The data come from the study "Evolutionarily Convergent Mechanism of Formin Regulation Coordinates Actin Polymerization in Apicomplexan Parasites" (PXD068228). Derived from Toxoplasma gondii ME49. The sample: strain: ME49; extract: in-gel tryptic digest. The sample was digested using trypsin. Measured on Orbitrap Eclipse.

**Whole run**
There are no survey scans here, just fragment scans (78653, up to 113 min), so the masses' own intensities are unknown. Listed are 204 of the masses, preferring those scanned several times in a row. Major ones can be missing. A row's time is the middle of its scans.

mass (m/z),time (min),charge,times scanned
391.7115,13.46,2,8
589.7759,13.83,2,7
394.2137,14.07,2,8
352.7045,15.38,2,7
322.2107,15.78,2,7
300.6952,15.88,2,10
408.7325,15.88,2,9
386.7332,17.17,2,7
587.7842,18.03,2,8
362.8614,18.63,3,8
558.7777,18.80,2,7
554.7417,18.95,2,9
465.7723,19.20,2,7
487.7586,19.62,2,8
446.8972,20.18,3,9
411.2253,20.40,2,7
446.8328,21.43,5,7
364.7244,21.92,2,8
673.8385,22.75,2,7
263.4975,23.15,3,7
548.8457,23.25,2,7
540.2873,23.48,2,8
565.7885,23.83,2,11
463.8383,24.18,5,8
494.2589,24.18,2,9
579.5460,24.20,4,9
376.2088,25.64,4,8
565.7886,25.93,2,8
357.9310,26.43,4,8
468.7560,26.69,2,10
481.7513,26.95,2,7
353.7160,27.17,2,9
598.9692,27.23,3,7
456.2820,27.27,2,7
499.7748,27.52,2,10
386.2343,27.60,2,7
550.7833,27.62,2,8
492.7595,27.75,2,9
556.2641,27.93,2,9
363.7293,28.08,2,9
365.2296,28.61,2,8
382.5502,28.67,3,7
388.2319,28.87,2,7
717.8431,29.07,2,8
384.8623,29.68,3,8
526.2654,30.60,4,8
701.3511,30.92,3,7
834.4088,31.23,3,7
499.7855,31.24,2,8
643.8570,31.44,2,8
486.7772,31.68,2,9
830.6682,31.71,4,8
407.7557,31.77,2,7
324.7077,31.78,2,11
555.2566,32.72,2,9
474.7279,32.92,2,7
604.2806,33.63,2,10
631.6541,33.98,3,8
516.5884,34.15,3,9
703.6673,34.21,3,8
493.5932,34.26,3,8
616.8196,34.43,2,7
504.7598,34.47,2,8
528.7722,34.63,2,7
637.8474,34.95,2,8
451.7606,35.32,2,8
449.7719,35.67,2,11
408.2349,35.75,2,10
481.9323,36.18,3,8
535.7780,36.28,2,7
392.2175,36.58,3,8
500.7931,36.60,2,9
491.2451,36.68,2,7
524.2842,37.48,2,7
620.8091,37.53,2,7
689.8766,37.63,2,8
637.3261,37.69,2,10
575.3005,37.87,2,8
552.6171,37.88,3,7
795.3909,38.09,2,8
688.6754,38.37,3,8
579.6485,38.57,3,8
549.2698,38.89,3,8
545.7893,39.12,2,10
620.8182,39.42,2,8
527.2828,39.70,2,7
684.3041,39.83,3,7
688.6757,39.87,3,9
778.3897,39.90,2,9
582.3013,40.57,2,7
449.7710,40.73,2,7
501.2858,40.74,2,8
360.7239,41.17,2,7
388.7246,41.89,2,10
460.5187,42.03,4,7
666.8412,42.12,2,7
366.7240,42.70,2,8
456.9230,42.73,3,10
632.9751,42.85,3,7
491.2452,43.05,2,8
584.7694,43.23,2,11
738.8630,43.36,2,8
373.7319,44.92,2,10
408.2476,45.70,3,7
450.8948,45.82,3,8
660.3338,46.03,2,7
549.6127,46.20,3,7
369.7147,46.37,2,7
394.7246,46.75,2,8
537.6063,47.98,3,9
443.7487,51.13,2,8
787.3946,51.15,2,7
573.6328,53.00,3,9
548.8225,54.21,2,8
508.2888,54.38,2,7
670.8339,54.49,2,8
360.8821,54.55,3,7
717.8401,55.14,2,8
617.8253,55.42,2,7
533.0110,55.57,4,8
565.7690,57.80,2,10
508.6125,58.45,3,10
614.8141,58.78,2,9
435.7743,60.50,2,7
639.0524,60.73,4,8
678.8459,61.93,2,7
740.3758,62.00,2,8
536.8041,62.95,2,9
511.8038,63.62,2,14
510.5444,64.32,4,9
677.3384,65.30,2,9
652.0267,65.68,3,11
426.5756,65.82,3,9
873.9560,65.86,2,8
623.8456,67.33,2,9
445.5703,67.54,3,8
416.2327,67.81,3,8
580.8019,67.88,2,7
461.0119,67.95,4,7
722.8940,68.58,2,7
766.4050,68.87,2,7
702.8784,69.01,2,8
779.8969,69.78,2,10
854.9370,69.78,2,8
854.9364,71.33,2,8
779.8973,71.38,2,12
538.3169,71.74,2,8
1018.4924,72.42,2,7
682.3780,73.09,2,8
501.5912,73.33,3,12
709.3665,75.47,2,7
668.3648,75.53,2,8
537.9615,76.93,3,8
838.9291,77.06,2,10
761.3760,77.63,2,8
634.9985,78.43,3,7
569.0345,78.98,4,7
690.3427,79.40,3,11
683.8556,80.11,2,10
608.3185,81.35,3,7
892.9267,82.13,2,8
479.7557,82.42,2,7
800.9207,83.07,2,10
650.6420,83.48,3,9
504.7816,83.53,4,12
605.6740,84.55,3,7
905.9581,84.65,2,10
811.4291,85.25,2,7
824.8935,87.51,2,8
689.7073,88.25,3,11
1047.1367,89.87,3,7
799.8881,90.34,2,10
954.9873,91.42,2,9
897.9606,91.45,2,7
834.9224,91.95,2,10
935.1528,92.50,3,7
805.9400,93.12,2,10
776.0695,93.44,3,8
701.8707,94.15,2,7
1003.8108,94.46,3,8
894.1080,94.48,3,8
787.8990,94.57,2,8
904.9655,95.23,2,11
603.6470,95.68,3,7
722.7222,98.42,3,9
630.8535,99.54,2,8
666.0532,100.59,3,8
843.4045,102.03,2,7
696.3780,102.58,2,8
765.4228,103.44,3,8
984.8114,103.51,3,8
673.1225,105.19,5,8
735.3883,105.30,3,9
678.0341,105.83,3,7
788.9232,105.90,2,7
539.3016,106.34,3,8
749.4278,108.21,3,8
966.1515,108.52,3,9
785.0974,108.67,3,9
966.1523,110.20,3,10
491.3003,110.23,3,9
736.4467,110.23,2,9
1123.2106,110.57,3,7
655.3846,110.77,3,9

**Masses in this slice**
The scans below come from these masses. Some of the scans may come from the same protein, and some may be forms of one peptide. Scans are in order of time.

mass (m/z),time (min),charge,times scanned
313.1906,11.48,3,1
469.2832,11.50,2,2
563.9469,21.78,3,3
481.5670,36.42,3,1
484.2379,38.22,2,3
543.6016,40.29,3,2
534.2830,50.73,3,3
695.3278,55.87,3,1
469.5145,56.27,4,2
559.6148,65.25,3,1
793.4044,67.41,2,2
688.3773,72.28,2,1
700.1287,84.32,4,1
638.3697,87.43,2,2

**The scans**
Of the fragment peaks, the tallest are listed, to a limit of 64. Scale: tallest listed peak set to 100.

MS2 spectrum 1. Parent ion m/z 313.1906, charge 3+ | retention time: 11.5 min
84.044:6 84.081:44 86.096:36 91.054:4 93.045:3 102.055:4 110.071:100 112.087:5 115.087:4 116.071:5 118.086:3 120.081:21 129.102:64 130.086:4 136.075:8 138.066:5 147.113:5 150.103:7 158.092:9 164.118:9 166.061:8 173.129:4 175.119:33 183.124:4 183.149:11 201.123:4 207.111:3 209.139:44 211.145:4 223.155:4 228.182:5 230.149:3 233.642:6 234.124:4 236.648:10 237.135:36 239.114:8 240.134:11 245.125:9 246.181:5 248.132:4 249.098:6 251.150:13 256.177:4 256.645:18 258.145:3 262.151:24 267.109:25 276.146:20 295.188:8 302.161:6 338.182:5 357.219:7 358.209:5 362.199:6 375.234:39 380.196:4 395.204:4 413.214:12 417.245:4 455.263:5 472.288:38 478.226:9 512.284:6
Top hit: HVTKPLSR
ID confidence: 0.99
Peak assignments:
84.081: K-NH3 immonium
86.096: L/I immonium
110.071: H immonium
112.087: R-NH3 immonium
158.092: y1-NH3
173.129: int(VT-CO)
175.119: y1
183.149: int(PL-CO)
201.123: int(VT)
209.139: a2
211.145: int(PL)
230.149: int(TK)
233.642: b4++
236.648: y4++
237.135: b2
245.125: y2-NH3
262.151: y2
338.182: b3
358.209: y3-NH3
375.234: y3
455.263: y4-NH3
472.288: y4

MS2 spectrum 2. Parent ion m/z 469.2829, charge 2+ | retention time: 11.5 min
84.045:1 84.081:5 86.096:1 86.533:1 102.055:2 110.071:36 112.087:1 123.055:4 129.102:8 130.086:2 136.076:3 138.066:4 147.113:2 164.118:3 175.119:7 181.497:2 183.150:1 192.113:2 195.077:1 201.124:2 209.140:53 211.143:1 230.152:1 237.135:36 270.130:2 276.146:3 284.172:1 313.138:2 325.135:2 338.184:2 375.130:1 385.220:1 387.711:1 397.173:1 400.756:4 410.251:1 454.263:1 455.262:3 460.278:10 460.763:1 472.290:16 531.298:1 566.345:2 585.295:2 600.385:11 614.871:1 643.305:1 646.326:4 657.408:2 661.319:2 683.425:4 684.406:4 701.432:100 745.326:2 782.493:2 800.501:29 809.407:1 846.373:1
The same neutral mass as scan 1, at another charge and at about the same time. Recurring here: scan 1's b2, b3, y1 and y4.
Top hit: HVTKPLSR
ID confidence: 0.99
Peak assignments:
84.081: K-NH3 immonium
86.096: L/I immonium
110.071: H immonium
112.087: R-NH3 immonium
175.119: y1
183.150: int(PL-CO)
201.124: int(VT)
209.140: a2
211.143: int(PL)
230.152: int(TK)
237.135: b2
338.184: b3
400.756: y7++
455.262: y4-NH3
460.278: precursor-H2O++
472.290: y4
600.385: y5
683.425: y6-H2O
684.406: y6-NH3
701.432: y6
782.493: y7-H2O
800.501: y7

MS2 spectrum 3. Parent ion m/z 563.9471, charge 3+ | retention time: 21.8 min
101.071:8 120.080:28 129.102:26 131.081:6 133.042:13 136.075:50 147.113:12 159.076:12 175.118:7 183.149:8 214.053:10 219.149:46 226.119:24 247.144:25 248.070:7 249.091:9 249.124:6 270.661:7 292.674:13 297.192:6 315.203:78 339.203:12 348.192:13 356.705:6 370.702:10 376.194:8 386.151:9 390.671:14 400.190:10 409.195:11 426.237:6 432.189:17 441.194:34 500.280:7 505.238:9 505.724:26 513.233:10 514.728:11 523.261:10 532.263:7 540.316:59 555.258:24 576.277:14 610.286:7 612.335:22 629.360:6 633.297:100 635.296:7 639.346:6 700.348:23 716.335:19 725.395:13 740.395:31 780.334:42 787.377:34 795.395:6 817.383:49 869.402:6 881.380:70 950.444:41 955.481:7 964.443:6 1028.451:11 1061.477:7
Top hit: TGDKPIQYSC[Carbamidomethyl]PQPAK
ID confidence: 0.99
Peak assignments:
101.071: Q immonium
129.102: y1-H2O
131.081: a2
133.042: C(cam) immonium
136.075: Y immonium
147.113: y1
159.076: b2
270.661: y5++
297.192: y3-H2O
315.203: y3
339.203: int(PIQ)
370.702: b7++
386.151: int(C[Carbamidomethyl]PQ)
426.237: y4-NH3
540.316: y5
612.335: b6
700.348: y6
740.395: b7
787.377: y7
950.444: y8
1061.477: y9-NH3
Probably co-isolated: VFTM[Oxidation]GAENSR/2 at m/z 564.26, with y1 175.118, b2 247.144, b3 348.192, y3 376.194, y4 505.238, y5 576.277, y6 633.297, y7 780.334, y8 881.380, y9 1028.451

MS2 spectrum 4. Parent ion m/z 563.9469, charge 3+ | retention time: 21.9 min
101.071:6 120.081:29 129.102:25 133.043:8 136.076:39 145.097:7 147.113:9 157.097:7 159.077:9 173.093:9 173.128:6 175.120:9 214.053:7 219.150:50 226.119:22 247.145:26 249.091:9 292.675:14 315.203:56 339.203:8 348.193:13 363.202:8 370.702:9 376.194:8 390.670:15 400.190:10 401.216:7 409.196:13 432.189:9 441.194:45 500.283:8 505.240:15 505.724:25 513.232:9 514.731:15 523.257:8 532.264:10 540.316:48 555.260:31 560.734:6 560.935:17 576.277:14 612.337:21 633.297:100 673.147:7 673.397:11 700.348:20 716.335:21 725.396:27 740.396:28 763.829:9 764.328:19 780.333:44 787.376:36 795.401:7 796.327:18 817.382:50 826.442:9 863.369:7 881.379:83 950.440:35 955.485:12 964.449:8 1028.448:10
The same precursor as scan 3 and at about the same time. Shared peaks include that scan's b7, b7++, y1, y3, y5, y6, y7 and y8.
Top hit: TGDKPIQYSC[Carbamidomethyl]PQPAK
ID confidence: 0.99
Peak assignments:
101.071: Q immonium
129.102: y1-H2O
133.043: C(cam) immonium
136.076: Y immonium
147.113: y1
159.077: b2
315.203: y3
339.203: int(PIQ)
370.702: b7++
540.316: y5
612.337: b6
700.348: y6
740.396: b7
787.376: y7
950.440: y8
Probably co-isolated: VFTM[Oxidation]GAENSR/2 at m/z 564.26, with y1 175.120, b2 247.145, b3 348.193, y3 376.194, y4 505.240, y5 576.277, y6 633.297, y7 780.333, y8 881.379, y9 1028.448

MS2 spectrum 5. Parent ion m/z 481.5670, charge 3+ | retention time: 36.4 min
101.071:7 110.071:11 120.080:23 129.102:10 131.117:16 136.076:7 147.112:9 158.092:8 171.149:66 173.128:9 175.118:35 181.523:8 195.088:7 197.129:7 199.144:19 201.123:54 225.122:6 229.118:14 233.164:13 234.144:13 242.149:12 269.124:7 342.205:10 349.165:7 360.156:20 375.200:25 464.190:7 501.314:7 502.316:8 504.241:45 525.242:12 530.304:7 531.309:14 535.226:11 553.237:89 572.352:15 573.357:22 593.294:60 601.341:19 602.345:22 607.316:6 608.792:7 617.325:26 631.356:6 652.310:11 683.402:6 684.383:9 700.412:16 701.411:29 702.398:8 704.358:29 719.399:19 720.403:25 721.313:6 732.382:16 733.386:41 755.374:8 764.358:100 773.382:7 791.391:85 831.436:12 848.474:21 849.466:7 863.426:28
Top hit: HGATDAVSSLEAER
ID confidence: 0.99
Peak assignments:
110.071: H immonium
158.092: y1-NH3
175.118: y1
195.088: b2
349.165: b4-H2O
375.200: y3
464.190: b5-H2O
504.241: y4
525.242: a6
535.226: b6-H2O
553.237: b6
617.325: y5
652.310: b7
704.358: y6
773.382: y7-H2O
791.391: y7

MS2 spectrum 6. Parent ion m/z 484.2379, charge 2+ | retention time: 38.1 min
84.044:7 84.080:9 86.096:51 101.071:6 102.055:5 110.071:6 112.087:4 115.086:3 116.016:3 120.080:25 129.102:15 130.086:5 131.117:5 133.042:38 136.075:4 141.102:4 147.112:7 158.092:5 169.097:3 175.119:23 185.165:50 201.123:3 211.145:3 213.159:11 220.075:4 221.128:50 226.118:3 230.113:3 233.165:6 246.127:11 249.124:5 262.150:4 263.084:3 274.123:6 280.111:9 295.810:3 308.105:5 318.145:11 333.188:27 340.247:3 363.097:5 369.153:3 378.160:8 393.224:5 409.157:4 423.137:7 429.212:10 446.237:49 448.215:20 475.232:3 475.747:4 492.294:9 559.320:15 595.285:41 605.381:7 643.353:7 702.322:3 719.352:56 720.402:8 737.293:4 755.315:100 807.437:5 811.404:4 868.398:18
Top hit: VLC[Carbamidomethyl]FDASR
ID confidence: 0.99
Peak assignments:
86.096: L/I immonium
112.087: R-NH3 immonium
120.080: F immonium
133.042: C(cam) immonium
158.092: y1-NH3
175.119: y1
185.165: a2
213.159: b2
246.127: int(LC[Carbamidomethyl]-CO)
262.150: y2
274.123: int(LC[Carbamidomethyl])
280.111: int(C[Carbamidomethyl]F-CO)
308.105: int(C[Carbamidomethyl]F)
333.188: y3
369.153: y6-H2O++
378.160: y6++
448.215: y4
475.232: precursor-H2O++
595.285: y5
755.315: y6
868.398: y7

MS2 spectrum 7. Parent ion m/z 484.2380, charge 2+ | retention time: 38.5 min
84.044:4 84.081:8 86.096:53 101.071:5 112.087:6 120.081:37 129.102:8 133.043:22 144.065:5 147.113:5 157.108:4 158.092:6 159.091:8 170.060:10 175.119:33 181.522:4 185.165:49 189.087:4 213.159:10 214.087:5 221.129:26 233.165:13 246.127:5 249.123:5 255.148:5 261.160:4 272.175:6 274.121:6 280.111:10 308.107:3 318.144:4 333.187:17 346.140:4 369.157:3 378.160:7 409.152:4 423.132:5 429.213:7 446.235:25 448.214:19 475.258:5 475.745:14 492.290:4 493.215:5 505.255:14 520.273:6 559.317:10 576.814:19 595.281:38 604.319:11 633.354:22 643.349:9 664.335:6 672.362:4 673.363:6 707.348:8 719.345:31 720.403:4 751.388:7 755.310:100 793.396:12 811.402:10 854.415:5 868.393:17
The same precursor as scan 6 and at about the same time. The peaks in common include that scan's b2, y1, y3, y4, y5, y6, y6++ and y7.
Top hit: VLC[Carbamidomethyl]FDASR
ID confidence: 0.99
Peak assignments:
86.096: L/I immonium
112.087: R-NH3 immonium
120.081: F immonium
133.043: C(cam) immonium
157.108: y1-H2O
158.092: y1-NH3
175.119: y1
185.165: a2
213.159: b2
246.127: int(LC[Carbamidomethyl]-CO)
274.121: int(LC[Carbamidomethyl])
280.111: int(C[Carbamidomethyl]F-CO)
308.107: int(C[Carbamidomethyl]F)
333.187: y3
369.157: y6-H2O++
378.160: y6++
423.132: int(C[Carbamidomethyl]FD)
448.214: y4
595.281: y5
755.310: y6
868.393: y7

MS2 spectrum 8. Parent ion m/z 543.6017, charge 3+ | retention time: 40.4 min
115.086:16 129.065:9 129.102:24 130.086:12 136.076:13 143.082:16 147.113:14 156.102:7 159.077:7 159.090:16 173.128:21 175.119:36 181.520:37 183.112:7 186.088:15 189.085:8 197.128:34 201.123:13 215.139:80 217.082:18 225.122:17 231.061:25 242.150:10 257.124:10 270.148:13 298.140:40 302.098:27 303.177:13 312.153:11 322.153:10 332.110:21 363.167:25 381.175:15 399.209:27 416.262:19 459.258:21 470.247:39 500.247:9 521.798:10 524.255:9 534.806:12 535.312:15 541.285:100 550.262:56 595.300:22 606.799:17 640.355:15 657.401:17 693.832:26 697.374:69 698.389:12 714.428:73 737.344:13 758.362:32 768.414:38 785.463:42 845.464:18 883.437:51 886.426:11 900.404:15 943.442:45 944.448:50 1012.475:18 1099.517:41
Top hit: ELSSLSEDAGVAASHR
ID confidence: 0.99
Peak assignments:
115.086: int(AA-CO)
129.065: int(AG)
143.082: int(AA)
159.077: int(AS)
173.128: int(LS-CO)
175.119: y1
183.112: int(LS-H2O)
189.085: int(SE-CO)
201.123: int(LS)
215.139: a2
217.082: int(SE)
225.122: b2-H2O
242.150: int(VAA)
312.153: b3-H2O
332.110: int(SED)
399.209: y3
470.247: y4
524.255: y5-NH3
541.285: y5
550.262: y11++
606.799: y12++
640.355: y6
693.832: y14++
697.374: y7
768.414: y8
883.437: y9
1012.475: y10
1099.517: y11

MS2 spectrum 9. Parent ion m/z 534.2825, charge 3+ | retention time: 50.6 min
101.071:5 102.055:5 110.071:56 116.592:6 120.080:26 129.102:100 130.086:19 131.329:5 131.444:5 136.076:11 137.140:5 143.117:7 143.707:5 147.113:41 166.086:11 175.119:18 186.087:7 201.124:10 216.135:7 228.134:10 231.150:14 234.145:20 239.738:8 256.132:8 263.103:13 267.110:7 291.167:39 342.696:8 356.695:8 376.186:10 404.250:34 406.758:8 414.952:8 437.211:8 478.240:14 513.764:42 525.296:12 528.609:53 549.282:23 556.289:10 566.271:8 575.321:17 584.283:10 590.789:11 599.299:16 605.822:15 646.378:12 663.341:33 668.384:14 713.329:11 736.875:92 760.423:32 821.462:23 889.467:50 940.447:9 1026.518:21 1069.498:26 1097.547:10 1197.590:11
Top hit: KFDLAHENLEIGSK
ID confidence: 0.99
Peak assignments:
102.055: E immonium
110.071: H immonium
120.080: F immonium
129.102: y1-H2O
130.086: y1-NH3
147.113: y1
216.135: y2-H2O
228.134: int(NL)
234.145: y2
263.103: int(FD)
267.110: int(HE)
291.167: y3
356.695: b6++
376.186: int(FDL)
404.250: y4
437.211: int(DLAH)
478.240: b8++
513.764: y9++
528.609: precursor-NH3+++
549.282: y10++
575.321: b5
590.789: b10-NH3++
599.299: b10++
605.822: y11++
646.378: y6
663.341: y12++
736.875: y13++
760.423: y7
889.467: y8
1026.518: y9
1097.547: y10
1197.590: b10

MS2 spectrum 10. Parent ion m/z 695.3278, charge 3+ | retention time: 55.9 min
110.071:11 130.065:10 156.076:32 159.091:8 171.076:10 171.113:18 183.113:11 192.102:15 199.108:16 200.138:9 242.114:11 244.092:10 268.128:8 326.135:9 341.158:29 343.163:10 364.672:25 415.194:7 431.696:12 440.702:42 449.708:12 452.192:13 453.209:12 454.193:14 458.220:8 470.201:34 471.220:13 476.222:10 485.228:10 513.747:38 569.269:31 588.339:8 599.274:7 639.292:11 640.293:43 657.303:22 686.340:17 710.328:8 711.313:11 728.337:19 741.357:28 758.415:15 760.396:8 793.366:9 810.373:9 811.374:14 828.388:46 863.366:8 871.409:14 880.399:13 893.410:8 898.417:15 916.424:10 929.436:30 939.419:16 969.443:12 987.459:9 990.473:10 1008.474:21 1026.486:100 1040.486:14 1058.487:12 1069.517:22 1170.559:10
Top hit: QVDQWATSAAPTSTAVEGQH
ID confidence: 0.99
Peak assignments:
110.071: H immonium
156.076: y1
159.091: W immonium
171.113: int(AV)
199.108: int(PT)
200.138: a2
244.092: int(DQ)
326.135: b3-NH3
341.158: y3
343.163: b3
452.192: y4-H2O
453.209: b4-H2O
454.193: b4-NH3
470.201: y4
471.220: b4
513.747: y10++
569.269: y5
639.292: b5-H2O
657.303: b5
710.328: b6-H2O
711.313: b6-NH3
728.337: b6
741.357: y7
810.373: y8-H2O
811.374: b7-H2O
828.388: y8
871.409: y17++
898.417: b8-H2O
916.424: b8
929.436: y9
969.443: b9-H2O
987.459: b9
1008.474: y10-H2O
1026.486: y10
1040.486: b10-H2O
1058.487: b10

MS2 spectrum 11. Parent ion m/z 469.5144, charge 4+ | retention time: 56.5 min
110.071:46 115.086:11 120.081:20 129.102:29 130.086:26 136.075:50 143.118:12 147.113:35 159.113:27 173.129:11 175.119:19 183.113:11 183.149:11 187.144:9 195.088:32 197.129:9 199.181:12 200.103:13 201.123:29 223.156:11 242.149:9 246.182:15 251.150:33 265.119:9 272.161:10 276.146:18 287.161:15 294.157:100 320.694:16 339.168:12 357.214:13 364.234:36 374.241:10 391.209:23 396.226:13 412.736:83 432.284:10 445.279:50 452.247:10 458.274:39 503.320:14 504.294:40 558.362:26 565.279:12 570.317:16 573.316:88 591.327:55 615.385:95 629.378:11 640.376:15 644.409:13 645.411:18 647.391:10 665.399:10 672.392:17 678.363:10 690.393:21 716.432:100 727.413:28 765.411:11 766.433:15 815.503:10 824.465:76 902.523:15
Top hit: LLHLTSASDLPSHAATLK
ID confidence: 0.99
Peak assignments:
110.071: H immonium
129.102: y1-H2O
130.086: y1-NH3
147.113: y1
199.181: a2
320.694: y6++
357.214: int(AATL)
364.234: b3
412.736: y8++
432.284: y4
503.320: y5
640.376: y6
647.391: b6-H2O
665.399: b6
727.413: y7
824.465: y8

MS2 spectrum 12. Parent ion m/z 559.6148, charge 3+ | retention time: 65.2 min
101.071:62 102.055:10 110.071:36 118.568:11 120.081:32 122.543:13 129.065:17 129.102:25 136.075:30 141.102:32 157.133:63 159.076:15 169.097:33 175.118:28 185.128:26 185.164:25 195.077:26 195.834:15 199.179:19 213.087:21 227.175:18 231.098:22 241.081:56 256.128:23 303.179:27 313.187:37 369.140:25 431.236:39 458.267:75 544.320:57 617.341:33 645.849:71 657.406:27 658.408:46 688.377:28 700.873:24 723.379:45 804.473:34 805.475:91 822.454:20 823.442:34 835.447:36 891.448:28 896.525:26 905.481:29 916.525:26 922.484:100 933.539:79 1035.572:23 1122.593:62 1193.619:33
Top hit: EEQPASLSFAFHSVK
ID confidence: 0.99
Peak assignments:
101.071: Q immonium
102.055: a1
110.071: H immonium
120.081: F immonium
129.102: y1-H2O
231.098: a2
241.081: b2-H2O
256.128: int(PAS)
369.140: b3-H2O
617.341: y5
645.849: y12++
688.377: y6
700.873: y13-H2O++
835.447: y7
922.484: y8
1035.572: y9
1122.593: y10
1193.619: y11
Probably co-isolated: AIQFILQQR/2 at m/z 558.83, with y1 175.118, b2 185.128, y2 303.179, b3 313.187, y3 431.236, y4 544.320, y5 657.406, y6 804.473

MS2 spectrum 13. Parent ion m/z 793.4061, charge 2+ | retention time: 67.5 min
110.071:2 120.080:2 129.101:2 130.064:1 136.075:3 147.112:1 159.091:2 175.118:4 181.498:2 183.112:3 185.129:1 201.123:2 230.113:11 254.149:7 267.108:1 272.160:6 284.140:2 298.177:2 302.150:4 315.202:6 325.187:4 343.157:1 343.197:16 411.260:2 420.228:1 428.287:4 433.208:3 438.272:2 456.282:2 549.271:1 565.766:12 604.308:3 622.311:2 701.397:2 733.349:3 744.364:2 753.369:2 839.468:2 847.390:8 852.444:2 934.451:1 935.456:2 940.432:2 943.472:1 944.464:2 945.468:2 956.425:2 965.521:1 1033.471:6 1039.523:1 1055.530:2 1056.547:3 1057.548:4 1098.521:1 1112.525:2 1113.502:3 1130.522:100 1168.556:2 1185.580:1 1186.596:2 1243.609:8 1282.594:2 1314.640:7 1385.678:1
Top hit: LSAALPWNETQAER
ID confidence: 0.99
Peak assignments:
159.091: W immonium
175.118: y1
183.112: b2-H2O
185.129: int(AL)
201.123: b2
230.113: int(TQ)
254.149: b3-H2O
272.160: b3
284.140: int(PW)
315.202: a4
325.187: b4-H2O
343.197: b4
428.287: a5
438.272: b5-H2O
456.282: b5
565.766: y9++
604.308: y5
622.311: y10++
733.349: y6
847.390: y7
1033.471: y8
1112.525: y9-H2O
1113.502: y9-NH3
1130.522: y9
1243.609: y10
1314.640: y11
1385.678: y12

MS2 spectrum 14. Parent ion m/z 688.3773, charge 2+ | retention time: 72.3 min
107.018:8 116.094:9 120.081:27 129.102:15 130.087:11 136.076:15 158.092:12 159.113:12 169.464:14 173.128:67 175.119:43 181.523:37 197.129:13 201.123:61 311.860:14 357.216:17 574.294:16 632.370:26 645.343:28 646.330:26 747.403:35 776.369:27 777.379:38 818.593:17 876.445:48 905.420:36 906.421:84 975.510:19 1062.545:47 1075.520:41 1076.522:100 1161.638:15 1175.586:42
Top hit: LTVSVEDGSSLLR
ID confidence: 0.99
Peak assignments:
158.092: y1-NH3
175.119: y1
197.129: b2-H2O
632.370: y6
747.403: y7
876.445: y8
975.510: y9
1062.545: y10
Probably co-isolated: SIVGLEMANVADR/2 at m/z 687.86, with b2 201.123, b4 357.216, y5 574.294, y7 776.369, y8 905.420, y10 1075.520

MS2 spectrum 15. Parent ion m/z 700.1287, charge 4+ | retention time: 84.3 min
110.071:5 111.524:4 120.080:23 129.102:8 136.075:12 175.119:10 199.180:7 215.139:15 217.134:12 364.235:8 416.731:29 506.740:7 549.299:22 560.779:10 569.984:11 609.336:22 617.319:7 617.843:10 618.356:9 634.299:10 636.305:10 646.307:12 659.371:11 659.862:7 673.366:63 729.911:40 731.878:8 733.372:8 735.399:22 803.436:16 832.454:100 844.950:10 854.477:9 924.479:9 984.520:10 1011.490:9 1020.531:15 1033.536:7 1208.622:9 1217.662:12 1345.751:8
Top hit: LLHAERDPTLAQLFTASTPSVSSSLR
ID confidence: 0.90
Peak assignments:
110.071: H immonium
120.080: F immonium
175.119: y1
199.180: a2
215.139: int(TL)
364.235: b3
416.731: y8++
549.299: y5
609.336: b11++
673.366: b12++
729.911: b13++
735.399: y7
803.436: b14++
832.454: y8
844.950: b15-H2O++
924.479: b17-NH3++
1020.531: y10
1033.536: b9
1208.622: y23-H2O++
1217.662: b11

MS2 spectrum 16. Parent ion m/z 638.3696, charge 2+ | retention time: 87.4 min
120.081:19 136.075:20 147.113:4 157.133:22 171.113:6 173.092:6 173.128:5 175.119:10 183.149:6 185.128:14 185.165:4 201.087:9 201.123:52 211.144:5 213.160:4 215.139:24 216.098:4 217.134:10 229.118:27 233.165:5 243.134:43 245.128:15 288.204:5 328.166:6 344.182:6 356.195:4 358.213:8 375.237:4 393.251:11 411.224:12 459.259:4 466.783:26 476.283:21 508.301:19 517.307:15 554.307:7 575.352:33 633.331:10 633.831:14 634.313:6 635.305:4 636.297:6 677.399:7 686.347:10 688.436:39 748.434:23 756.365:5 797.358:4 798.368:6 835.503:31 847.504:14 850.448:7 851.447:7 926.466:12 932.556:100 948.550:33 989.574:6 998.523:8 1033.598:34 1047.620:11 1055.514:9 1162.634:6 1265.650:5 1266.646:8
Top hit: LETPFLVTLSR
ID confidence: 0.99
Peak assignments:
120.081: F immonium
173.128: int(VT-CO)
175.119: y1
185.165: int(LV-CO)
201.123: int(VT)
213.160: int(LV)
215.139: a2
243.134: b2
245.128: y2-NH3
344.182: b3
358.213: y3-NH3
375.237: y3
459.259: y4-NH3
466.783: y8++
476.283: y4
508.301: y9-H2O++
517.307: y9++
575.352: y5
688.436: y6
835.503: y7
932.556: y8
1033.598: y9
Probably co-isolated: ALAEFDPLEGLSDHEIR/3 at m/z 637.99, with b2 185.128, y2 288.204, y4 554.307, y6 756.365, y8 926.466, y9 1055.514, y11 1265.650

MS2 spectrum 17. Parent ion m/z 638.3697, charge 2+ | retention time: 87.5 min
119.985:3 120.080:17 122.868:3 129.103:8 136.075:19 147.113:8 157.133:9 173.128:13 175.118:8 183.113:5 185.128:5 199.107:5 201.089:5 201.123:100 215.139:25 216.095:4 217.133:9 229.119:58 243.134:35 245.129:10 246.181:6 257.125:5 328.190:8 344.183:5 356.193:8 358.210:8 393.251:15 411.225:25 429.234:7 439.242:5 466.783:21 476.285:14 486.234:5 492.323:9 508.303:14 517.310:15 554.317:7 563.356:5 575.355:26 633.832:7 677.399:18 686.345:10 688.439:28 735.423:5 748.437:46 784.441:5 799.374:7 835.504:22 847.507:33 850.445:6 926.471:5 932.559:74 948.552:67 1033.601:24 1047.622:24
Same precursor as scan 16 and at about the same time. The peaks in common include scan 16's y4, y5, y6, y7, y8, y8++, y9 and y9++.
Top hit: LETPFLVTLSR
ID confidence: 0.99
Peak assignments:
120.080: F immonium
175.118: y1
215.139: a2
243.134: b2
245.129: y2-NH3
344.183: b3
358.210: y3-NH3
466.783: y8++
476.285: y4
508.303: y9-H2O++
517.310: y9++
575.355: y5
688.439: y6
835.504: y7
932.559: y8
1033.601: y9

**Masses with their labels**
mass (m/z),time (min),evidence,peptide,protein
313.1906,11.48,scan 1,HVTKPLSR,Uncharacterized protein (S8F1P9)
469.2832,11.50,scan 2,HVTKPLSR,Uncharacterized protein (S8F1P9)
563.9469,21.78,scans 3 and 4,TGDKPIQYSC[Carbamidomethyl]PQPAK,Uncharacterized protein (S8F1P9)
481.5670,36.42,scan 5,HGATDAVSSLEAER,Peptidase family c78 protein (A0A125YI57)
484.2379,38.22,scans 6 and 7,VLC[Carbamidomethyl]FDASR,Peptidase family c78 protein (A0A125YI57)
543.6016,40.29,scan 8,ELSSLSEDAGVAASHR,Peptidase family c78 protein (A0A125YI57)
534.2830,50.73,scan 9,KFDLAHENLEIGSK,Peptidase family c78 protein (A0A125YI57)
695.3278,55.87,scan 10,QVDQWATSAAPTSTAVEGQH,Uncharacterized protein (S8F1P9)
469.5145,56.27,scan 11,LLHLTSASDLPSHAATLK,Peptidase family c78 protein (A0A125YI57)
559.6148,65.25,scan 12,EEQPASLSFAFHSVK,Peptidase family c78 protein (A0A125YI57)
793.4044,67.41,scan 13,LSAALPWNETQAER,Peptidase family c78 protein (A0A125YI57)
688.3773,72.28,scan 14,LTVSVEDGSSLLR,Peptidase family c78 protein (A0A125YI57)
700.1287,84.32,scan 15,LLHAERDPTLAQLFTASTPSVSSSLR,Peptidase family c78 protein (A0A125YI57)
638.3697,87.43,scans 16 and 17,LETPFLVTLSR,Peptidase family c78 protein (A0A125YI57)

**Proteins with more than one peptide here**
- Scans 1, 2, 3, 4 and 10: 3 peptides of Uncharacterized protein (TGME49_271935, S8F1P9). These scans cover residues 4-11 and 55-89 of its 89 residues.
- Scans 5, 6, 7, 8, 9, 11, 12, 13, 14, 15, 16 and 17: 10 peptides of Peptidase family c78 protein (TGME49_216020, A0A125YI57). These scans cover residues 61-86, 145-160, 213-225, 242-252, 259-272, 547-554, 560-574, 611-624, 710-723 and 745-762 of its 853 residues.